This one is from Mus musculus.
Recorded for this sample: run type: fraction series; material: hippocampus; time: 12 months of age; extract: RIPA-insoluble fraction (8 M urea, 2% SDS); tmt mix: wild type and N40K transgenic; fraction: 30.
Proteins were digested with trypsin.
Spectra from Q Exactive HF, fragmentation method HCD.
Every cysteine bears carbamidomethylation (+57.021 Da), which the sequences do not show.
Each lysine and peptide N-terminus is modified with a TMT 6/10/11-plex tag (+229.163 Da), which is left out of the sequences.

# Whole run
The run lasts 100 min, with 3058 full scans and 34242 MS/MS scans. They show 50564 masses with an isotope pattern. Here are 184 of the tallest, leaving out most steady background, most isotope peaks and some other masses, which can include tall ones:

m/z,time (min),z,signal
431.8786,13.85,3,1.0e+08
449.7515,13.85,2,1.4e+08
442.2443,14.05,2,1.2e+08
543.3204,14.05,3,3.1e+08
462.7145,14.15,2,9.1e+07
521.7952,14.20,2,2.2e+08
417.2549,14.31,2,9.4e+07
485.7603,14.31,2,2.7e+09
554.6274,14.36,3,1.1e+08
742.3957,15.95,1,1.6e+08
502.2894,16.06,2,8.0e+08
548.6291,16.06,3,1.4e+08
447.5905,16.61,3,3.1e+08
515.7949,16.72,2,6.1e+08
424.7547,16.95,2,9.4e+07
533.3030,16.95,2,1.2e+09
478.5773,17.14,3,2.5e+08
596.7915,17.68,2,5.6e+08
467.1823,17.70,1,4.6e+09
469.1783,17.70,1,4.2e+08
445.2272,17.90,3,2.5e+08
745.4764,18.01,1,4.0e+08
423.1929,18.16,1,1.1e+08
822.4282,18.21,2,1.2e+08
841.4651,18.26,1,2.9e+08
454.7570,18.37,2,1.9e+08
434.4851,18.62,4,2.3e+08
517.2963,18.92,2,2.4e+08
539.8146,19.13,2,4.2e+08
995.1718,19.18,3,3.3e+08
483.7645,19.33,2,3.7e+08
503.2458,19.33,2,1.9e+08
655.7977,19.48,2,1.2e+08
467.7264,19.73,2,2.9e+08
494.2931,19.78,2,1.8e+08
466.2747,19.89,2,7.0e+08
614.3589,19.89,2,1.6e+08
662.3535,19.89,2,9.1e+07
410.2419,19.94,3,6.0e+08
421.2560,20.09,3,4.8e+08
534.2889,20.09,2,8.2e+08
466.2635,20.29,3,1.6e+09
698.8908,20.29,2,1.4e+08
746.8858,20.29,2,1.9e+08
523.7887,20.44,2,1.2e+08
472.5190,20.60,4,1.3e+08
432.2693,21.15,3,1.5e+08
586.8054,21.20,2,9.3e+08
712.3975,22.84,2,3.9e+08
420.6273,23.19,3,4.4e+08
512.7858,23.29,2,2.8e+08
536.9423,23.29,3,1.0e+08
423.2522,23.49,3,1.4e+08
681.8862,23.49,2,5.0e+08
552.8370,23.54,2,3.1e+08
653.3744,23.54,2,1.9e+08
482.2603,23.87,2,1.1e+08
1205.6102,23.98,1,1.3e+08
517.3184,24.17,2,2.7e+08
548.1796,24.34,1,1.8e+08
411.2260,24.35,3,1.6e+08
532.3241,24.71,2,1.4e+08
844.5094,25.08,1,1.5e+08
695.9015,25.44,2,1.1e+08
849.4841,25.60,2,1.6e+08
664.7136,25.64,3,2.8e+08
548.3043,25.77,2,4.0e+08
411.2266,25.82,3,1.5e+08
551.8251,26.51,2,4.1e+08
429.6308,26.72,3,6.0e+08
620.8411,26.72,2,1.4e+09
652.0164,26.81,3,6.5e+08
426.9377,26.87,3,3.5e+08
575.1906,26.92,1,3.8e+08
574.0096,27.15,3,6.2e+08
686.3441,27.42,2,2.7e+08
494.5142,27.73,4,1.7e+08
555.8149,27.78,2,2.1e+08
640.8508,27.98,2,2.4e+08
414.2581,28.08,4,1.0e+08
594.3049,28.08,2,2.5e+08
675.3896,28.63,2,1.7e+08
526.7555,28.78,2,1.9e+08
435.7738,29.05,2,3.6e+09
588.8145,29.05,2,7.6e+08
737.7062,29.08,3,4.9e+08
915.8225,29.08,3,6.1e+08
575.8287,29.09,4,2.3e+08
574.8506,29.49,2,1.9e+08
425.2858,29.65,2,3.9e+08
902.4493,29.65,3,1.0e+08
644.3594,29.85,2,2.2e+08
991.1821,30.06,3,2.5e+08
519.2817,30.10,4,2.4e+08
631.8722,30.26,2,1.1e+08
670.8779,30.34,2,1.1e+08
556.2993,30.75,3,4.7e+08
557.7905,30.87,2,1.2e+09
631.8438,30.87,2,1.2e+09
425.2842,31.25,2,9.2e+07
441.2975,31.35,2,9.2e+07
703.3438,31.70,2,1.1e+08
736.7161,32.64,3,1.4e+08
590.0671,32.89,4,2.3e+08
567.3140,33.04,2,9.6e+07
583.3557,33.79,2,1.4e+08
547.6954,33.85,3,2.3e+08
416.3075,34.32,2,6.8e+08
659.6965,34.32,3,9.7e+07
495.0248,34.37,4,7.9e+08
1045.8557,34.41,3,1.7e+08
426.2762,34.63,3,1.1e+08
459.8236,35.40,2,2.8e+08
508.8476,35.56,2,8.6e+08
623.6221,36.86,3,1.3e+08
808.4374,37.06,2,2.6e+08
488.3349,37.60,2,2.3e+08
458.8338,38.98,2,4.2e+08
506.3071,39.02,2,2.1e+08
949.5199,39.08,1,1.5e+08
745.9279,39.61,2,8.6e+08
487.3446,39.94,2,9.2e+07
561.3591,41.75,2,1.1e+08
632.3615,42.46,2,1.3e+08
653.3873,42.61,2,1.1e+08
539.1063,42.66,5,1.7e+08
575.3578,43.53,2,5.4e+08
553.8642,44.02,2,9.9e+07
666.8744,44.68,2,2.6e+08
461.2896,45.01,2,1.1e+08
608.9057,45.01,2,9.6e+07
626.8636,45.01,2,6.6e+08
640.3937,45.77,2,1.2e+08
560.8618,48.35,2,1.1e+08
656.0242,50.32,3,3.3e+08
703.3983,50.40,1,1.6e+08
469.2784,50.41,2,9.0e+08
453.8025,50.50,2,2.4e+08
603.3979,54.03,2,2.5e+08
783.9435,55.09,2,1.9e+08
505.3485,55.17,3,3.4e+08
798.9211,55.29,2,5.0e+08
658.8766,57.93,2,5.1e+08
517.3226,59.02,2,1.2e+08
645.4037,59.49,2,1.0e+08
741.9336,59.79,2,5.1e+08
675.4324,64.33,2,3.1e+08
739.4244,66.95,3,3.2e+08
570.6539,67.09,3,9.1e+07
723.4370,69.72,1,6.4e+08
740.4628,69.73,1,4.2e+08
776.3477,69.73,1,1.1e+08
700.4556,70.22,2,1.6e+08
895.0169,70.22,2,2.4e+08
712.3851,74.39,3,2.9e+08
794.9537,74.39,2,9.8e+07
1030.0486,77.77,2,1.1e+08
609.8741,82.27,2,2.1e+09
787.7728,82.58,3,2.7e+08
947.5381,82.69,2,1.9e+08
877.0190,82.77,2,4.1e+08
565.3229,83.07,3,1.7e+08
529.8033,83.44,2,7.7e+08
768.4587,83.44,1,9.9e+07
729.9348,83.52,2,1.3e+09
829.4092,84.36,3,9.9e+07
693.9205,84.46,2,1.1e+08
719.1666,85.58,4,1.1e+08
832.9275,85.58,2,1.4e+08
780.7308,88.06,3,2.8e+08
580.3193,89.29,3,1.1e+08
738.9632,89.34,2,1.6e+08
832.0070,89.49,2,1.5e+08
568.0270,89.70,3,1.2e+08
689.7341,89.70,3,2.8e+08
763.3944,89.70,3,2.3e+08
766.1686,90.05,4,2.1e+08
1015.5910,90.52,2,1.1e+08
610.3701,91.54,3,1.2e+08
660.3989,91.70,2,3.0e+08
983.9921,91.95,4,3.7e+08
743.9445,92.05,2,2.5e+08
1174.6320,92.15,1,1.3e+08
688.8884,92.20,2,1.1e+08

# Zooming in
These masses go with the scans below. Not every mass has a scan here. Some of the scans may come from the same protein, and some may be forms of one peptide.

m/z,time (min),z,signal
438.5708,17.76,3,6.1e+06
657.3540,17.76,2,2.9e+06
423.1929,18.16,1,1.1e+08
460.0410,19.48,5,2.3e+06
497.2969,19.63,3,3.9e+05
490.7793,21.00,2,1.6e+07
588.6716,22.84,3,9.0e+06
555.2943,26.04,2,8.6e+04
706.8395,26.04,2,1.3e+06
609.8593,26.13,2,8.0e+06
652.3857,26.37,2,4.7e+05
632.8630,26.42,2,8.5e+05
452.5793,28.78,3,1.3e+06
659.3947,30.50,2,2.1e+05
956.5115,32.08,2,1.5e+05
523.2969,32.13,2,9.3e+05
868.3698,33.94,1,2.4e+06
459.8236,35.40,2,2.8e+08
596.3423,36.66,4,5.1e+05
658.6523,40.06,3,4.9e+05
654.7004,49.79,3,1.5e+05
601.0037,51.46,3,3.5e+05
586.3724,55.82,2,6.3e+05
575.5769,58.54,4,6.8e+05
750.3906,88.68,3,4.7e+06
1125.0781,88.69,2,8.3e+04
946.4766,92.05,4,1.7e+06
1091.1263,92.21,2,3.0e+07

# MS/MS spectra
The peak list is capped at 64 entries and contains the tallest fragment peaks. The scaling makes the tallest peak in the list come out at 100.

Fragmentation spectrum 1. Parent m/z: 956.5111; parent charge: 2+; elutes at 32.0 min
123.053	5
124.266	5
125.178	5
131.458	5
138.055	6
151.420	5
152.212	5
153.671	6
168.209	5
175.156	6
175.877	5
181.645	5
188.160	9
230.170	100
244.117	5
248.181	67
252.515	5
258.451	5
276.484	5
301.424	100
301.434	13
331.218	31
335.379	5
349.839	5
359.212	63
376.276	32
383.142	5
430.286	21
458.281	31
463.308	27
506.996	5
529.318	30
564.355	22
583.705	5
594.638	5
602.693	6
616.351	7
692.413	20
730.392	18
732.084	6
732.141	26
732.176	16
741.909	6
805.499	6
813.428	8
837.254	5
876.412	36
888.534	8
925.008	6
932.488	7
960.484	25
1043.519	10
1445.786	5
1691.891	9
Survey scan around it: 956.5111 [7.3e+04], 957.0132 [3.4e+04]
Proposed sequence: EVASNTEM[Oxidation]IQTSK (high, 99%)
Annotated peaks: 230.170 -> whole tag, 331.218 -> a1, 359.212 -> b1, 376.276 -> y1, 430.286 -> a2, 458.281 -> b2, 463.308 -> y2, 529.318 -> b3, 564.355 -> y3, 616.351 -> b4, 692.413 -> y4, 730.392 -> b5, 805.499 -> y5, 813.428 -> b6-H2O, 888.534 -> y6-CH4SO, 932.488 -> a7, 960.484 -> b7, 1043.519 -> b8-CH4SO

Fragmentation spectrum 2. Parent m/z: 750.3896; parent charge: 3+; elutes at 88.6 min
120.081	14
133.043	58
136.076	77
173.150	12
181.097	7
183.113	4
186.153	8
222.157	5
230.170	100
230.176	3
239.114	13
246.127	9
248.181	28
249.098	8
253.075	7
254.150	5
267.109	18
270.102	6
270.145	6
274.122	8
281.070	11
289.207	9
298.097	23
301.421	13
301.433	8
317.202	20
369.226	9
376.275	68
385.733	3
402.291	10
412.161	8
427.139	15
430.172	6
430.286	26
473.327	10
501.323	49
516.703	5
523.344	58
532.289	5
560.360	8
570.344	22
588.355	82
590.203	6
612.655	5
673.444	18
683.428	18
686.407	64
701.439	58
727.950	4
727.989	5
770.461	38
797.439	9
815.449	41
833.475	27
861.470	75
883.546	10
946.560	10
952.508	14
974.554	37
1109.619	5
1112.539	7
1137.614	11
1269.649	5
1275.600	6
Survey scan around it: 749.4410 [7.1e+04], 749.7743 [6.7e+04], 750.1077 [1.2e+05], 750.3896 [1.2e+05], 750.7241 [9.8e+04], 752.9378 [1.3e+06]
Proposed sequence: SLASLCLYCHEYFK (high, 99%)
Annotated peaks: 120.081 -> F immonium, 133.043 -> C(cam) immonium, 136.076 -> Y immonium, 230.170 -> whole tag, 239.114 -> int(HE-CO), 246.127 -> int(LC-CO), 249.098 -> int(HE-H2O), 267.109 -> int(HE), 270.102 -> int(CH-CO), 274.122 -> int(LC), 289.207 -> a1, 298.097 -> int(CH), 317.202 -> b1, 376.275 -> y1, 402.291 -> a2, 412.161 -> int(HEY-H2O), 427.139 -> int(CHE), 430.172 -> int(HEY), 430.286 -> b2, 473.327 -> a3, 501.323 -> b3, 523.344 -> y2, 560.360 -> a4, 570.344 -> b4-H2O, 588.355 -> b4, 590.203 -> int(YCHE), 673.444 -> a5, 683.428 -> b5-H2O, 686.407 -> y3, 701.439 -> b5, 797.439 -> y4-H2O, 815.449 -> y4, 833.475 -> a6, 861.470 -> b6, 946.560 -> a7, 952.508 -> y5, 974.554 -> b7, 1109.619 -> a8, 1112.539 -> y6, 1137.614 -> b8, 1275.600 -> y7

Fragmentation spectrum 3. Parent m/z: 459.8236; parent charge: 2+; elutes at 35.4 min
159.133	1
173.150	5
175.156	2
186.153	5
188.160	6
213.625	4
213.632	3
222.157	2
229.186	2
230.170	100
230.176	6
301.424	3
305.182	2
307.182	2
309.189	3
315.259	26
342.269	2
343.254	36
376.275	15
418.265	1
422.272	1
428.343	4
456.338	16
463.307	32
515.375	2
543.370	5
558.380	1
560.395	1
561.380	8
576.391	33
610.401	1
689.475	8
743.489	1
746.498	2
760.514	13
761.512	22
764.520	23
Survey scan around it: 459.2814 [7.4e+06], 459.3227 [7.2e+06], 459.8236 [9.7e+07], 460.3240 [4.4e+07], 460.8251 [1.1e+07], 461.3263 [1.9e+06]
Proposed sequence: not identified

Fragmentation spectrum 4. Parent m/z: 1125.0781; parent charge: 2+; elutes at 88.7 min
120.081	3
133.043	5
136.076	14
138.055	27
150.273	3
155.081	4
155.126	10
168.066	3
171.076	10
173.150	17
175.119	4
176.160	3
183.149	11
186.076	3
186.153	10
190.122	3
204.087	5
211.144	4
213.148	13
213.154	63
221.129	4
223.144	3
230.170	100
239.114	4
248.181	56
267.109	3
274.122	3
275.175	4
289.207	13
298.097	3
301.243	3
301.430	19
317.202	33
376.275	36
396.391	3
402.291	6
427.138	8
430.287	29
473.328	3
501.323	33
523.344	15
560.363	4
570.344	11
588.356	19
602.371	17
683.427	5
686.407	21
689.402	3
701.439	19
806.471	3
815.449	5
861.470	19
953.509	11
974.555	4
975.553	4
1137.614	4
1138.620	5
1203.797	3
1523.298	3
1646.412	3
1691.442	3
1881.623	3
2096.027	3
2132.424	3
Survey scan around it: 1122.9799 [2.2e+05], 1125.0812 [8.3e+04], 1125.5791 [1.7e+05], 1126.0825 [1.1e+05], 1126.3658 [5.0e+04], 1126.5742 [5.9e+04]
The same neutral mass as scan 2, in a different charge state and at about the same time. The peaks in common include scan 2's b5, b6, b7, b8, y1, y2, y3 and y4.
Proposed sequence: SLASLCLYCHEYFK (high, 99%)
Annotated peaks: 120.081 -> F immonium, 133.043 -> C(cam) immonium, 136.076 -> Y immonium, 230.170 -> whole tag, 289.207 -> a1, 317.202 -> b1, 376.275 -> y1, 402.291 -> a2, 427.138 -> int(CHE), 430.287 -> b2, 473.328 -> a3, 501.323 -> b3, 523.344 -> y2, 560.363 -> a4, 570.344 -> b4-H2O, 588.356 -> b4, 683.427 -> b5-H2O, 686.407 -> y3, 701.439 -> b5, 815.449 -> y4, 861.470 -> b6, 974.555 -> b7, 975.553 -> b7 M+1, 1137.614 -> b8, 1138.620 -> b8 M+1

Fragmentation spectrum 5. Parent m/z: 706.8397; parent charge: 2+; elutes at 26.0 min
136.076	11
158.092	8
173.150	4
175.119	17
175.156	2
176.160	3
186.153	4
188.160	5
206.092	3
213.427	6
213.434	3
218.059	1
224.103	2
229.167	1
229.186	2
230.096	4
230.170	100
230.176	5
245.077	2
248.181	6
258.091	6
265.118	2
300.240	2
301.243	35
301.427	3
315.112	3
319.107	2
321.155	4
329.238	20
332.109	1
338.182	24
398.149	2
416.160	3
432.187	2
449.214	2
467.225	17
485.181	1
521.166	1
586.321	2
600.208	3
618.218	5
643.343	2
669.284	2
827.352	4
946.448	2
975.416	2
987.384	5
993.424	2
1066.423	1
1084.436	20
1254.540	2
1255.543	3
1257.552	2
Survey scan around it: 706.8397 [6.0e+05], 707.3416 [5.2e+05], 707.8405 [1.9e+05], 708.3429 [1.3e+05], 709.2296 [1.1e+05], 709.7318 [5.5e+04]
Proposed sequence: VPCGTSDEYR (high, 99%)
Annotated peaks: 136.076 -> Y immonium, 158.092 -> y1-NH3, 175.119 -> y1, 218.059 -> int(CG), 230.096 -> int(PC-CO), 230.170 -> whole tag, 245.077 -> int(DE), 258.091 -> int(PC), 301.243 -> a1, 315.112 -> int(PCG), 319.107 -> int(CGT), 321.155 -> y2-NH3, 329.238 -> b1, 332.109 -> int(SDE), 338.182 -> y2, 416.160 -> int(PCGT), 449.214 -> y3-H2O, 467.225 -> y3, 586.321 -> b3, 618.218 -> int(PCGTSD), 643.343 -> b4, 669.284 -> y5, 827.352 -> y7, 946.448 -> b7, 987.384 -> y8, 1066.423 -> y9-H2O, 1084.436 -> y9

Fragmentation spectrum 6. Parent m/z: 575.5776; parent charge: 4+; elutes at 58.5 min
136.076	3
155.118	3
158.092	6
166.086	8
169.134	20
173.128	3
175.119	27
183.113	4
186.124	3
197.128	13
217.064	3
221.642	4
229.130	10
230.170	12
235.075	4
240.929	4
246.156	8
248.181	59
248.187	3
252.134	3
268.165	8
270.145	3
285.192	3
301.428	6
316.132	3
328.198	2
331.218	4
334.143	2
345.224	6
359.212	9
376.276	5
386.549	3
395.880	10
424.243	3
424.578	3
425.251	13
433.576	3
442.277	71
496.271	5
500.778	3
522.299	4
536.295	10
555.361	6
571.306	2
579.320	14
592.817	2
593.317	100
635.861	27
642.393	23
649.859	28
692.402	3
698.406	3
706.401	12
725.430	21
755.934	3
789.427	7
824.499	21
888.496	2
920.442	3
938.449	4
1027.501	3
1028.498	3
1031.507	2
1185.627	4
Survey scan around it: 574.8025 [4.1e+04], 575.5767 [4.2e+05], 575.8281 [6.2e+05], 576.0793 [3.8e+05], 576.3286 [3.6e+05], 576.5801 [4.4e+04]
Proposed sequence: GSLGRENQLLASLSERLAR (very low, 20%) or RNARCLVNGLSLDHSK with an M+1 precursor (very low, 5%)
Another sequence also explains some of the peaks.
Annotated peaks for the first candidate: 158.092 -> y1-NH3, 175.119 -> y1, 229.130 -> y2-NH3, 230.170 -> whole tag, 246.156 -> y2, 536.295 -> b8++

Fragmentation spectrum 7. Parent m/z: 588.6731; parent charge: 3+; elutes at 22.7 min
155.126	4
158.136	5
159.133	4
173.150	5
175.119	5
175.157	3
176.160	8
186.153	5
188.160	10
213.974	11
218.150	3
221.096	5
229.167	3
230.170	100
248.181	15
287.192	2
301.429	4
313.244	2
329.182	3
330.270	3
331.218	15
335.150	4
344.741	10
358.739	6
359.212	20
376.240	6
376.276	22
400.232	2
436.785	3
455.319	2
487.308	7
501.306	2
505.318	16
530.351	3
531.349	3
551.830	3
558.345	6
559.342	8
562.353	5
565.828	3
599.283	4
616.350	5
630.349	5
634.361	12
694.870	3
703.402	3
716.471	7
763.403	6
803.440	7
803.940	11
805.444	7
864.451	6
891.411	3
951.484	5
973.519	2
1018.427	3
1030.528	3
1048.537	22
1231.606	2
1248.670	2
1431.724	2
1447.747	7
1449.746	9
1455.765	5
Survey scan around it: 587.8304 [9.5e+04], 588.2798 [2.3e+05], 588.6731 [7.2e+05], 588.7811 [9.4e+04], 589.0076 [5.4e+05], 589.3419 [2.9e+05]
Proposed sequence: EKPSTEEEK (high, 99%)
Annotated peaks: 230.170 -> whole tag, 331.218 -> a1, 358.739 -> b2++, 359.212 -> b1, 376.276 -> y1, 487.308 -> y2-H2O, 501.306 -> b5++, 505.318 -> y2, 565.828 -> b6++, 616.350 -> y3-H2O, 630.349 -> b7++, 634.361 -> y3, 694.870 -> b8++, 703.402 -> y8++, 716.471 -> b2, 763.403 -> y4, 864.451 -> y5, 951.484 -> y6, 1030.528 -> y7-H2O, 1048.537 -> y7

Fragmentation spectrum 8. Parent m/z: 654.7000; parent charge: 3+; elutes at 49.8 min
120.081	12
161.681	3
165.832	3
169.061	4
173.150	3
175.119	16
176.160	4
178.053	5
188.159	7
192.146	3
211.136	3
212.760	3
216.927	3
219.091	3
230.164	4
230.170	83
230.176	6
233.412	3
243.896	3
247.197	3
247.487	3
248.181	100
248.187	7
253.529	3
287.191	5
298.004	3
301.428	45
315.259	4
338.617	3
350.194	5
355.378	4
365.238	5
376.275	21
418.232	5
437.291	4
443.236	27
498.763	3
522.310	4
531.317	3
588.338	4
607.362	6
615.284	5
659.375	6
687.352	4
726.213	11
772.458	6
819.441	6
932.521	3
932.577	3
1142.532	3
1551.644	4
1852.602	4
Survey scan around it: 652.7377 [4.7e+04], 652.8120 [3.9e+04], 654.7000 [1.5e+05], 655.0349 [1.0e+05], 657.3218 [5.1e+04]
Proposed sequence: GMLGALTNRPDSSGK (fairly high, 90%)
Annotated peaks: 230.170 -> whole tag, 287.191 -> b1, 376.275 -> y1, 418.232 -> b2, 531.317 -> b3, 588.338 -> b4, 607.362 -> y4, 659.375 -> b5, 772.458 -> b6, 819.441 -> y6

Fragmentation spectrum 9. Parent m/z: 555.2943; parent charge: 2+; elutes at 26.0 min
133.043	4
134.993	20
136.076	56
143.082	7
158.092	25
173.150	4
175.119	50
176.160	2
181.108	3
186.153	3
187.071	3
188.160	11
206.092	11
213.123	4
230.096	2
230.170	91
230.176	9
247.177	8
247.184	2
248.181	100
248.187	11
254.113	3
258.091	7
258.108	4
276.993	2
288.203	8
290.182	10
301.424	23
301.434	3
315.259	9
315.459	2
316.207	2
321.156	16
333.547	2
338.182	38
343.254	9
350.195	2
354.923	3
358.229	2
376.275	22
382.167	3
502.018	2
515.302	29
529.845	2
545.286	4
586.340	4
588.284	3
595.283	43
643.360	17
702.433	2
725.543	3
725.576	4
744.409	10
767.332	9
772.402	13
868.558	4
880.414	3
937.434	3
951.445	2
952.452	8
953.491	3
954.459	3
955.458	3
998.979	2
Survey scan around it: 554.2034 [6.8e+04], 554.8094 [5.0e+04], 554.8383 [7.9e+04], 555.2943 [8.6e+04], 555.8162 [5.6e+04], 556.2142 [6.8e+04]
Proposed sequence: IGDAGEYR (high, 99%)
Annotated peaks: 136.076 -> Y immonium, 158.092 -> y1-NH3, 175.119 -> y1, 187.071 -> int(DA), 230.170 -> whole tag, 254.113 -> y4-NH3++, 258.108 -> int(AGE), 315.259 -> a1, 321.156 -> y2-NH3, 338.182 -> y2, 343.254 -> b1, 515.302 -> b3, 586.340 -> b4, 595.283 -> y5, 643.360 -> b5, 744.409 -> a6, 767.332 -> y7, 772.402 -> b6

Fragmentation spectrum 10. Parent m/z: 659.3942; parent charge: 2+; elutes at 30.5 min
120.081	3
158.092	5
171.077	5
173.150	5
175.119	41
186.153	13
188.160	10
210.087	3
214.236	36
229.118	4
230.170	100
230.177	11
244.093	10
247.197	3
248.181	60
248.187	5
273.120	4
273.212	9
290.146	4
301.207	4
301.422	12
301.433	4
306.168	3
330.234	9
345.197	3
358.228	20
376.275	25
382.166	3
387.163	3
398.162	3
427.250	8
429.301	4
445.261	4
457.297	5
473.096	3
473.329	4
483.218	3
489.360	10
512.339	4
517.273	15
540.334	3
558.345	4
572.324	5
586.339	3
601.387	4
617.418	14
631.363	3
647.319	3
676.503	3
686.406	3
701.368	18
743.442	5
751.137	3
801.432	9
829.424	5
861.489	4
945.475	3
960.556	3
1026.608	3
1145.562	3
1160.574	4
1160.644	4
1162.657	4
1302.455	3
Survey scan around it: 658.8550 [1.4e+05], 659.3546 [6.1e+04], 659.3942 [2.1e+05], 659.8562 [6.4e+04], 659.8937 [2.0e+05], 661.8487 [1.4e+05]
Proposed sequence: QVEDQIK (medium, 80%)
Annotated peaks: 230.170 -> whole tag, 330.234 -> a1, 358.228 -> b1, 376.275 -> y1, 429.301 -> a2, 457.297 -> b2, 489.360 -> y2, 558.345 -> a3, 586.339 -> b3, 617.418 -> y3, 701.368 -> b4, 801.432 -> a5, 829.424 -> b5, 861.489 -> y5, 960.556 -> y6

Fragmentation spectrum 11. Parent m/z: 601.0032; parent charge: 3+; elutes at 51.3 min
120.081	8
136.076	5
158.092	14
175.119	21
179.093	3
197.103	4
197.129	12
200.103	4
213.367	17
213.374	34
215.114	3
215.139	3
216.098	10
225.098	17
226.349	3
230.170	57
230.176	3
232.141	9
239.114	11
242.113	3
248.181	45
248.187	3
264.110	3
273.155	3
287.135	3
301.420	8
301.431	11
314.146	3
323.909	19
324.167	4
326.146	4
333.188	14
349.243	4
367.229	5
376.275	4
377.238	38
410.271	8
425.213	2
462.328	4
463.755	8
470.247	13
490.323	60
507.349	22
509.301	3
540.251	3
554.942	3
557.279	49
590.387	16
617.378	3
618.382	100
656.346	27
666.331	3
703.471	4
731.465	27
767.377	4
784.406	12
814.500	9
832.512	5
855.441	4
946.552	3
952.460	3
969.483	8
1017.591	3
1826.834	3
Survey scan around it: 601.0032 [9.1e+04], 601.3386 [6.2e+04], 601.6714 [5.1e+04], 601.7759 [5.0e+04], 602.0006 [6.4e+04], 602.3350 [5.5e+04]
Proposed sequence: FLQITNAQVSHTGR (high, 99%)
Annotated peaks: 120.081 -> F immonium, 158.092 -> y1-NH3, 175.119 -> y1, 197.103 -> int(SH-CO), 197.129 -> int(IT-H2O), 200.103 -> int(AQ), 215.114 -> y2-NH3, 215.139 -> int(IT), 216.098 -> int(TN), 225.098 -> int(SH), 230.170 -> whole tag, 232.141 -> y2, 239.114 -> int(HT), 287.135 -> int(TNA), 314.146 -> int(NAQ), 324.167 -> int(VSH), 326.146 -> int(SHT), 333.188 -> y3, 349.243 -> a1, 377.238 -> b1, 425.213 -> int(VSHT), 462.328 -> a2, 470.247 -> y4, 490.323 -> b2, 540.251 -> y5-NH3, 557.279 -> y5, 590.387 -> a3, 618.382 -> b3, 656.346 -> y6, 703.471 -> a4, 731.465 -> b4, 767.377 -> y7-NH3, 784.406 -> y7, 814.500 -> b5-H2O, 832.512 -> b5, 855.441 -> y8, 946.552 -> b6, 952.460 -> y9-NH3, 969.483 -> y9, 1017.591 -> b7

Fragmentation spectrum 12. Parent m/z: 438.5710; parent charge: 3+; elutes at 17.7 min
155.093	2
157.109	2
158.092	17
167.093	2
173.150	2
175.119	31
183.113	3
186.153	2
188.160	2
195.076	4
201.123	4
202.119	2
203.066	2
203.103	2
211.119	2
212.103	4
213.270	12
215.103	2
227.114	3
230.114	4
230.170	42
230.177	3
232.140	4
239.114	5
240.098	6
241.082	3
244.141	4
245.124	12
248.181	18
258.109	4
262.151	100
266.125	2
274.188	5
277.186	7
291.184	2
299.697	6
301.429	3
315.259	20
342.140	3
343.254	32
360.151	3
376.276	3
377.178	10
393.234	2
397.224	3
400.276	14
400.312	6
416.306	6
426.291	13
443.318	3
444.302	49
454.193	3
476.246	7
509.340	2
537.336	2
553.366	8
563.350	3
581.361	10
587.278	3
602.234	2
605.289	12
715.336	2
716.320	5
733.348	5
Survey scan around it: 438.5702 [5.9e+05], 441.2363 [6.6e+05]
Proposed sequence: ITHQEVDSR (high, 99%)
Annotated peaks: 157.109 -> y1-H2O, 158.092 -> y1-NH3, 175.119 -> y1, 203.066 -> int(DS), 211.119 -> int(TH-CO), 215.103 -> int(VD), 230.114 -> y4-NH3++, 230.170 -> whole tag, 239.114 -> int(TH), 240.098 -> int(QE-H2O), 244.141 -> y2-H2O, 245.124 -> y2-NH3, 258.109 -> int(QE), 262.151 -> y2, 266.125 -> int(HQ), 291.184 -> b3++, 315.259 -> a1, 343.254 -> b1, 360.151 -> y3-NH3, 377.178 -> y3, 416.306 -> a2, 426.291 -> b2-H2O, 444.302 -> b2, 476.246 -> y4, 553.366 -> a3, 563.350 -> b3-H2O, 581.361 -> b3, 587.278 -> y5-H2O, 605.289 -> y5, 715.336 -> y6-H2O, 716.320 -> y6-NH3, 733.348 -> y6

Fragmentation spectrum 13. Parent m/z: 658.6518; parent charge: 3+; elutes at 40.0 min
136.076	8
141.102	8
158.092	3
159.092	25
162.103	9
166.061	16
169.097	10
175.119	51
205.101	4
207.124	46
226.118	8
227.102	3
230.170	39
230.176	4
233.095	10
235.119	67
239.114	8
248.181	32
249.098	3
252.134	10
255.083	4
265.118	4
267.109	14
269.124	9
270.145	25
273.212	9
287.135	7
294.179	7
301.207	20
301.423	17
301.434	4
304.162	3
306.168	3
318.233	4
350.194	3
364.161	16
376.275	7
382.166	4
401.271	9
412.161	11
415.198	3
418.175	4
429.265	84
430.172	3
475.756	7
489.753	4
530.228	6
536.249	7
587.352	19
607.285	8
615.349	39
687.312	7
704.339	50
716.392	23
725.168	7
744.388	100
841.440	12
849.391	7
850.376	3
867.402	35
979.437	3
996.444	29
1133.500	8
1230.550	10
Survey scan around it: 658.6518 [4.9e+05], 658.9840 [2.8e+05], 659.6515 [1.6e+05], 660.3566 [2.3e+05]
Proposed sequence: AQWEPHEYPATMER (high, 99%)
Annotated peaks: 136.076 -> Y immonium, 141.102 -> int(PA-CO), 158.092 -> y1-NH3, 159.092 -> W immonium, 169.097 -> int(PA), 175.119 -> y1, 205.101 -> int(TM-CO), 207.124 -> int(PH-CO), 227.102 -> int(EP), 230.170 -> whole tag, 233.095 -> int(TM), 235.119 -> int(PH), 239.114 -> int(HE-CO), 249.098 -> int(HE-H2O), 252.134 -> int(PAT-H2O), 267.109 -> int(HE), 270.145 -> int(PAT), 273.212 -> a1, 287.135 -> y2-NH3, 301.207 -> b1, 304.162 -> y2, 364.161 -> int(EPH), 401.271 -> a2, 412.161 -> int(HEY-H2O), 418.175 -> y3-NH3, 429.265 -> b2, 430.172 -> int(HEY), 489.753 -> b6++, 530.228 -> int(PATME), 536.249 -> y4, 587.352 -> a3, 607.285 -> y5, 615.349 -> b3, 687.312 -> y6-NH3, 704.339 -> y6, 716.392 -> a4, 744.388 -> b4, 841.440 -> b5, 849.391 -> y7-H2O, 850.376 -> y7-NH3, 867.402 -> y7, 996.444 -> y8, 1133.500 -> y9, 1230.550 -> y10

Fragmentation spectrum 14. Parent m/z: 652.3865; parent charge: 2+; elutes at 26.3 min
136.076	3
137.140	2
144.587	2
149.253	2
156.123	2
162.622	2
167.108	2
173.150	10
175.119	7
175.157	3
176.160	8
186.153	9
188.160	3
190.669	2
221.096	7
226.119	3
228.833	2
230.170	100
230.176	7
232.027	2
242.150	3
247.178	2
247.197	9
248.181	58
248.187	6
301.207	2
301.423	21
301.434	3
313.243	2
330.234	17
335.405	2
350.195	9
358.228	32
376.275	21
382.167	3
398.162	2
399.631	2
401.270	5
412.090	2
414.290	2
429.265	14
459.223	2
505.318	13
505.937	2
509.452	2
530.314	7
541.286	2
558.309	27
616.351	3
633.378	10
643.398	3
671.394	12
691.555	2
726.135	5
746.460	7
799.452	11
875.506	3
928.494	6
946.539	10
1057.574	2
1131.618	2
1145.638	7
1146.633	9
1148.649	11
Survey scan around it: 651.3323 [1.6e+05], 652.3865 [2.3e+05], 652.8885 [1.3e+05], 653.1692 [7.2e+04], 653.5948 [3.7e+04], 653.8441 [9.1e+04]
Proposed sequence: QAELQEK (high, 99%)
Annotated peaks: 230.170 -> whole tag, 330.234 -> a1, 358.228 -> b1, 376.275 -> y1, 401.270 -> a2, 429.265 -> b2, 505.318 -> y2, 530.314 -> a3, 541.286 -> b3-NH3, 558.309 -> b3, 616.351 -> y3-NH3, 633.378 -> y3, 643.398 -> a4, 671.394 -> b4, 746.460 -> y4, 799.452 -> b5, 875.506 -> y5, 928.494 -> b6, 946.539 -> y6

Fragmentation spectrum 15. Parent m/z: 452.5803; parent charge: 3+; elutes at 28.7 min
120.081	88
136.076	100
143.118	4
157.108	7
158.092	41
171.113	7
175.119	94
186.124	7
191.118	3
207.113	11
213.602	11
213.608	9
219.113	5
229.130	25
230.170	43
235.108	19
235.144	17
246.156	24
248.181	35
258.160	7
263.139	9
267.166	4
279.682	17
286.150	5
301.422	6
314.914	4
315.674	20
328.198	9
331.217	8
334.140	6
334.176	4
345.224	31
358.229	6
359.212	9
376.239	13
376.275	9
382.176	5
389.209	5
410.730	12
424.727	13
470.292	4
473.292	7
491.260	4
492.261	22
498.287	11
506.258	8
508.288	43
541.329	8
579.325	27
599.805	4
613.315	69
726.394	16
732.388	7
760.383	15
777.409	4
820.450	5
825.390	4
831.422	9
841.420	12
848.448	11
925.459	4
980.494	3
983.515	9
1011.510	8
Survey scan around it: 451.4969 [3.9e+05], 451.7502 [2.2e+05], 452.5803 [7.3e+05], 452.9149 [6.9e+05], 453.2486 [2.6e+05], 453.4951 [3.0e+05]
Proposed sequence: ERDFAYVAR (high, 99%)
Annotated peaks: 120.081 -> F immonium, 136.076 -> Y immonium, 143.118 -> int(VA-CO), 157.108 -> y1-H2O, 158.092 -> y1-NH3, 171.113 -> int(VA), 175.119 -> y1, 191.118 -> int(FA-CO), 207.113 -> int(AY-CO), 219.113 -> int(FA), 229.130 -> y2-NH3, 230.170 -> whole tag, 235.108 -> int(AY), 235.144 -> int(YV-CO), 246.156 -> y2, 258.160 -> b2++, 263.139 -> int(YV), 315.674 -> b3++, 328.198 -> y3-NH3, 331.217 -> a1, 334.140 -> int(DFA), 334.176 -> int(AYV), 345.224 -> y3, 359.212 -> b1, 382.176 -> int(FAY), 389.209 -> b4++, 424.727 -> b5++, 491.260 -> y4-NH3, 498.287 -> b2-NH3, 506.258 -> b6++, 508.288 -> y4, 579.325 -> y5, 613.315 -> b3-NH3, 726.394 -> y6, 760.383 -> b4-NH3, 777.409 -> b4, 820.450 -> a5, 831.422 -> b5-NH3, 841.420 -> y7, 848.448 -> b5, 980.494 -> y8-NH3, 983.515 -> a6, 1011.510 -> b6

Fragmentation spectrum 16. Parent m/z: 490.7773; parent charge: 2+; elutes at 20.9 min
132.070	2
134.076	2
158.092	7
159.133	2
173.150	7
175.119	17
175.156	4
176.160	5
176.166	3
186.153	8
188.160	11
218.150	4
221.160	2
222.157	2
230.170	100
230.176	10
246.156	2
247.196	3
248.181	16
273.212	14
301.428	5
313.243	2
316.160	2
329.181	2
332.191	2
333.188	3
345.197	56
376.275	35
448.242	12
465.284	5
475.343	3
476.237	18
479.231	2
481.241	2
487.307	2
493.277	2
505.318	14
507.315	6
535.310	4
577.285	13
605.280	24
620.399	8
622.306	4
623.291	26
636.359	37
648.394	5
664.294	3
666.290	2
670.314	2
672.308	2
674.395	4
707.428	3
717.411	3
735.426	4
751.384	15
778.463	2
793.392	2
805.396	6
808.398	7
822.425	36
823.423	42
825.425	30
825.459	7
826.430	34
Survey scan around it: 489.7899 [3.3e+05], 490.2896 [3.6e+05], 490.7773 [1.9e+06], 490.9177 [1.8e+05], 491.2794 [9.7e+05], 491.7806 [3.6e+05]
Proposed sequence: none found

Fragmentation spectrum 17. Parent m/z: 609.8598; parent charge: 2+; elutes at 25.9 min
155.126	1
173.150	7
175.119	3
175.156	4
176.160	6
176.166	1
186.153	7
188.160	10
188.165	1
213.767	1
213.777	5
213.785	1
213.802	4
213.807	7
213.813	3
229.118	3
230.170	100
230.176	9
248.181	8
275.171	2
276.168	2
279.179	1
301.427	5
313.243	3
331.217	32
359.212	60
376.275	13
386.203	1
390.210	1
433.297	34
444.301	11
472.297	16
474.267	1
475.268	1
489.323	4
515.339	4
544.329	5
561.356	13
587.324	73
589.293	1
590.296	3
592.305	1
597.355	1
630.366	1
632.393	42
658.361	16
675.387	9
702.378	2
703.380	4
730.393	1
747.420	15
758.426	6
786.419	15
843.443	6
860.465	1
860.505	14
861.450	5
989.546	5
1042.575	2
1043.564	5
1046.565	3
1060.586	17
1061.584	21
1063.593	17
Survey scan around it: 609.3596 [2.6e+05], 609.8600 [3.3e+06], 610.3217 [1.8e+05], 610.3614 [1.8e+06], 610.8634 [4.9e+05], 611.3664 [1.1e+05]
Proposed sequence: EIDAQGK (high, 99%)
Annotated peaks: 229.118 -> int(ID), 230.170 -> whole tag, 331.217 -> a1, 359.212 -> b1, 376.275 -> y1, 433.297 -> y2, 444.301 -> a2, 472.297 -> b2, 544.329 -> y3-NH3, 561.356 -> y3, 587.324 -> b3, 630.366 -> a4, 632.393 -> y4, 658.361 -> b4, 730.393 -> y5-NH3, 747.420 -> y5, 758.426 -> a5, 786.419 -> b5, 843.443 -> b6, 860.505 -> y6

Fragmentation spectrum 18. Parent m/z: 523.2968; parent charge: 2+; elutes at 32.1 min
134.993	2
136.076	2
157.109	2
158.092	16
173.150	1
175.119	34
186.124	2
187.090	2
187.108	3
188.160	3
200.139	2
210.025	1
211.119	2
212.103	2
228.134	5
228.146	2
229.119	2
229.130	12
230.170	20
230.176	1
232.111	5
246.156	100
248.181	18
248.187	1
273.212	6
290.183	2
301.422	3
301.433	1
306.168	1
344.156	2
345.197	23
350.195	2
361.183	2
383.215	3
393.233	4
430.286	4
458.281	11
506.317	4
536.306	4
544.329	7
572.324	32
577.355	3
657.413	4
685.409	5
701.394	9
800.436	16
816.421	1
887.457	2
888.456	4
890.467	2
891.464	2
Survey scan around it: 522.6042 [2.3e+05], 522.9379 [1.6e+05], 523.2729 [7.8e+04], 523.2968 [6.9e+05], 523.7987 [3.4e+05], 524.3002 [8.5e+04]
Proposed sequence: DLNIDAR (high, 99%)
Annotated peaks: 157.109 -> y1-H2O, 158.092 -> y1-NH3, 175.119 -> y1, 200.139 -> int(LN-CO), 228.134 -> int(LN), 228.146 -> y2-H2O, 229.119 -> int(ID), 229.130 -> y2-NH3, 230.170 -> whole tag, 246.156 -> y2, 344.156 -> y3-NH3, 345.197 -> b1, 361.183 -> y3, 430.286 -> a2, 458.281 -> b2, 544.329 -> a3, 572.324 -> b3, 657.413 -> a4, 685.409 -> b4, 701.394 -> y6, 800.436 -> b5

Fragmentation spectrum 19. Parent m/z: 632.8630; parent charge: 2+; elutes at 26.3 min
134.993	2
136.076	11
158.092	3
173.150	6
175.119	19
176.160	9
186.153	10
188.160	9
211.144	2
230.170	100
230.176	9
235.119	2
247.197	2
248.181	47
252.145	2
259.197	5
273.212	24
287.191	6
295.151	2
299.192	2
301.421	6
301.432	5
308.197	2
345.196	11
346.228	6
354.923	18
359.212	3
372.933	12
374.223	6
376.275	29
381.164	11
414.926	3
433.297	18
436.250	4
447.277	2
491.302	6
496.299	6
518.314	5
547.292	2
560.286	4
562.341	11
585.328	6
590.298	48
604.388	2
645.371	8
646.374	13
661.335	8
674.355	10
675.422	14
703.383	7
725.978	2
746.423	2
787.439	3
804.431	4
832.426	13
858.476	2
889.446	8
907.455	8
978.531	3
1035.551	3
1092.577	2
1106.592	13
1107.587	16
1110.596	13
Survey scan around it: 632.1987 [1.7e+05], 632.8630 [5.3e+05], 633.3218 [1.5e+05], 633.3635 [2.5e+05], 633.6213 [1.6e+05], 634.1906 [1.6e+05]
Proposed sequence: DTTNLDK (fairly high, 90%)
Annotated peaks: 230.170 -> whole tag, 345.196 -> b1, 376.275 -> y1, 491.302 -> y2, 547.292 -> b3, 604.388 -> y3, 661.335 -> b4, 889.446 -> b6

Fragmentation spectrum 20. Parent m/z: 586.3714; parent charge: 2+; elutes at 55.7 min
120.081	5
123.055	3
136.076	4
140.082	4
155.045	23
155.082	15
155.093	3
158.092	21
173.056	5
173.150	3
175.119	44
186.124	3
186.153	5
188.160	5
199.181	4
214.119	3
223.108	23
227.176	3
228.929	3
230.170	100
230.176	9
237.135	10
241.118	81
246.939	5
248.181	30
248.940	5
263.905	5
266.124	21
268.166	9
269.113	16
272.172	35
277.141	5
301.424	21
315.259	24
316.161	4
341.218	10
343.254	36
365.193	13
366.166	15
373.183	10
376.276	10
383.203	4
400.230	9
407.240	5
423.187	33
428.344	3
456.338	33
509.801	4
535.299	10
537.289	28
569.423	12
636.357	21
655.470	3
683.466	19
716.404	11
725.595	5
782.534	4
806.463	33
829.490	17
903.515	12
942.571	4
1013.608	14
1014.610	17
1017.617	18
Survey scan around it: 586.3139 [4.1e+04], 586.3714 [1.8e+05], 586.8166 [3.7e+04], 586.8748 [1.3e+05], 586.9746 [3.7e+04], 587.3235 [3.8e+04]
Proposed sequence: IIINVGGTR (high, 99%)
Annotated peaks: 158.092 -> y1-NH3, 175.119 -> y1, 214.119 -> int(VGG), 230.170 -> whole tag, 315.259 -> a1, 316.161 -> y3-NH3, 341.218 -> int(IIN), 343.254 -> b1, 373.183 -> y4-NH3, 428.344 -> a2, 456.338 -> b2, 569.423 -> b3, 655.470 -> a4, 683.466 -> b4, 716.404 -> y7, 782.534 -> b5, 829.490 -> y8

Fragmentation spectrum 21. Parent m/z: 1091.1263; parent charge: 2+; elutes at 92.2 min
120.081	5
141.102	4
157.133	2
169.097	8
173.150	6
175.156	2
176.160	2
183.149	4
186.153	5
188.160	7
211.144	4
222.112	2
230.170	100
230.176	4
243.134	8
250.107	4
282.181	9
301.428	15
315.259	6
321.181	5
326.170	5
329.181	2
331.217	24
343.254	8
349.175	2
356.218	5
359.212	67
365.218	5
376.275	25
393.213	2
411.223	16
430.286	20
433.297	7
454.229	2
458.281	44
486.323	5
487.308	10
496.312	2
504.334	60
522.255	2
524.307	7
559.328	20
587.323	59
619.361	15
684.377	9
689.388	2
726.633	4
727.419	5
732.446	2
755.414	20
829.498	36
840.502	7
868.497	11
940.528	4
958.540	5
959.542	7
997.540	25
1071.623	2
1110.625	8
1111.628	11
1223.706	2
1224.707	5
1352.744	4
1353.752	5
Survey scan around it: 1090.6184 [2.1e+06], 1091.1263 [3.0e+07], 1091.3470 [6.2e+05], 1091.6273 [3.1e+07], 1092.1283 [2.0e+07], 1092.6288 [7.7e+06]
Proposed sequence: EVEPALELLEPIDQK (high, 99%)
Annotated peaks: 141.102 -> int(PA-CO), 169.097 -> int(PA), 183.149 -> int(PI-CO), 211.144 -> int(PI), 230.170 -> whole tag, 243.134 -> int(LE), 282.181 -> int(PAL), 326.170 -> int(VEP), 331.217 -> a1, 356.218 -> int(LEL), 359.212 -> b1, 376.275 -> y1, 411.223 -> int(EPAL), 430.286 -> a2, 454.229 -> int(PIDQ), 458.281 -> b2, 486.323 -> y2-H2O, 487.308 -> y2-NH3, 504.334 -> y2, 524.307 -> int(PALEL), 559.328 -> a3, 587.323 -> b3, 619.361 -> y3, 684.377 -> b4, 727.419 -> a5, 732.446 -> y4, 755.414 -> b5, 829.498 -> y5, 840.502 -> a6, 868.497 -> b6, 940.528 -> y6-H2O, 958.540 -> y6, 959.542 -> y6 M+1, 997.540 -> b7, 1071.623 -> y7, 1110.625 -> b8, 1223.706 -> b9, 1352.744 -> b10, 1353.752 -> b10 M+1

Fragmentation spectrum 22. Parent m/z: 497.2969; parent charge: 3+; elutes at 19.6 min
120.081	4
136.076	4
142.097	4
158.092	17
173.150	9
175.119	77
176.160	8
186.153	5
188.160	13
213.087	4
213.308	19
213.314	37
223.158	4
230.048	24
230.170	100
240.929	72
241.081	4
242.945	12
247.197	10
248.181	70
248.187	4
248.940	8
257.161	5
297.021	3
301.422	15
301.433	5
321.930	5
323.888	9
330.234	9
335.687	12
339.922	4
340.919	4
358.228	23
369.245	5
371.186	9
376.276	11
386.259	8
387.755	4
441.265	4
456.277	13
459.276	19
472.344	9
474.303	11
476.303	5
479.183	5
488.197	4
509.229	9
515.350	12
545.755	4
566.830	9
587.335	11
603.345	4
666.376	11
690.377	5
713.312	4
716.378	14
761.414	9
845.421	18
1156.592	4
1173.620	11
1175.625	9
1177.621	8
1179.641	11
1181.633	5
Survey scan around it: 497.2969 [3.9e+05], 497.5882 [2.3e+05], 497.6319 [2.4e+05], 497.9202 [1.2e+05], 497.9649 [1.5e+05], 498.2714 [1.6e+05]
Proposed sequence: QTQEEIKR (high, 99%)
Annotated peaks: 158.092 -> y1-NH3, 175.119 -> y1, 230.170 -> whole tag, 330.234 -> a1, 358.228 -> b1, 387.755 -> y4++, 441.265 -> b2-H2O, 459.276 -> b2, 488.197 -> int(TQEE), 515.350 -> y2-NH3, 566.830 -> y7++, 587.335 -> b3, 716.378 -> b4, 845.421 -> b5

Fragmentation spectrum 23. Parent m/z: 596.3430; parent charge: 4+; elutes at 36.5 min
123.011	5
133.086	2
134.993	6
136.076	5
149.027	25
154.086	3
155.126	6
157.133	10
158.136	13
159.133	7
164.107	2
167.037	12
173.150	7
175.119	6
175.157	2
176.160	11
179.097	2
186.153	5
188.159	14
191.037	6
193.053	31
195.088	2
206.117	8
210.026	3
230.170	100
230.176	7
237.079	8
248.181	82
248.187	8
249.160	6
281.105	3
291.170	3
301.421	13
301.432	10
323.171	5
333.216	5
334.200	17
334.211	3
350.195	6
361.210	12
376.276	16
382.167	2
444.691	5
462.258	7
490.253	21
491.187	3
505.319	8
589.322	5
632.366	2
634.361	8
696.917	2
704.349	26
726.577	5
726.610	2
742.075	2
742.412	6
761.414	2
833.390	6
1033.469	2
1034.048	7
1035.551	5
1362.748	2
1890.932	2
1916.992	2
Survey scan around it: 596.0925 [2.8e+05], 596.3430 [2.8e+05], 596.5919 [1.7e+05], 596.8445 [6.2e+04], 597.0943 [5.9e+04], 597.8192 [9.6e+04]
Proposed sequence: MEVDEAEKKEEK with an M+1 precursor (high, 99%)
Annotated peaks: 230.170 -> whole tag, 333.216 -> a1, 361.210 -> b1, 376.276 -> y1, 462.258 -> a2, 490.253 -> b2, 505.319 -> y2, 589.322 -> b3, 634.361 -> y3, 704.349 -> b4, 833.390 -> b5, 1033.469 -> b7

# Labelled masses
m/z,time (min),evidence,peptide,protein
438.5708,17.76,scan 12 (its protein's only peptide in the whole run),ITHQEVDSR,Setd7 (rests on one peptide)
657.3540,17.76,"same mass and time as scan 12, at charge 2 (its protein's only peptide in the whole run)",ITHQEVDSR,Setd7 (rests on one peptide)
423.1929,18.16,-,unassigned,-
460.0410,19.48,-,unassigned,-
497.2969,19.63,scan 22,QTQEEIKR,Osbpl8
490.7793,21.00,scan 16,unassigned,-
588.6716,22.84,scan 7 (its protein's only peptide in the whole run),EKPSTEEEK,Slc39a7 (rests on one peptide)
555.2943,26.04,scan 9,IGDAGEYR,Hmcn1
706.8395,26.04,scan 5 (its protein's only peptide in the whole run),VPCGTSDEYR,Ap3b2 (rests on one peptide)
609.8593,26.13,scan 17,EIDAQGK,Tomm70
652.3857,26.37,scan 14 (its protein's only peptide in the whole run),QAELQEK,Ccdc34 (rests on one peptide)
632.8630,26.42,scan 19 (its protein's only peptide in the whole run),DTTNLDK,Arsg (rests on one peptide)
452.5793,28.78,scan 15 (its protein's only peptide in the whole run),ERDFAYVAR,a variant or close relative of Apbb1 (rests on one peptide)
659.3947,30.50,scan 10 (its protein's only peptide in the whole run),QVEDQIK (uncertain),"Dnah6, if the peptide is right (rests on one peptide)"
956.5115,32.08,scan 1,EVASNTEM[Oxidation]IQTSK,"Krt15 (or a close relative), a contaminant"
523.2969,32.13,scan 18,DLNIDAR,Wdr81
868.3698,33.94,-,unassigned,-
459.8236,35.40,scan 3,unassigned,-
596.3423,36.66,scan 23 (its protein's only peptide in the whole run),MEVDEAEKKEEK with an M+1 precursor,Psmd1 (rests on one peptide)
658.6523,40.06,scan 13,AQWEPHEYPATMER,Wdr81
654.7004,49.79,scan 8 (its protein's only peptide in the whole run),GMLGALTNRPDSSGK,Fam219b (rests on one peptide)
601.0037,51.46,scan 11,FLQITNAQVSHTGR,Hmcn1
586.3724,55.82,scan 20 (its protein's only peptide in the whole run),IIINVGGTR,Kcnc4 (rests on one peptide)
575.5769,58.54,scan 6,GSLGRENQLLASLSERLAR (only a guess),-
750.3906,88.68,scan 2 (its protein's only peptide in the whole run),SLASLCLYCHEYFK,S100a3 (rests on one peptide)
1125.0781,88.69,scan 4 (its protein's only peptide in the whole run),SLASLCLYCHEYFK,S100a3 (rests on one peptide)
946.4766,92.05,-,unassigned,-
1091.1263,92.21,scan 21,EVEPALELLEPIDQK,Gdi1

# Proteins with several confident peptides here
- Scans 9 and 11: 2 peptides of Hemicentin-1 (Hmcn1, D3YXG0). These scans cover residues 583-590 and 2533-2546 of its 5634 residues.
- Scans 13 and 18: 2 peptides of WD repeat-containing protein 81 (Wdr81, Q5ND34). These scans cover residues 37-43 and 467-480 of its 1934 residues.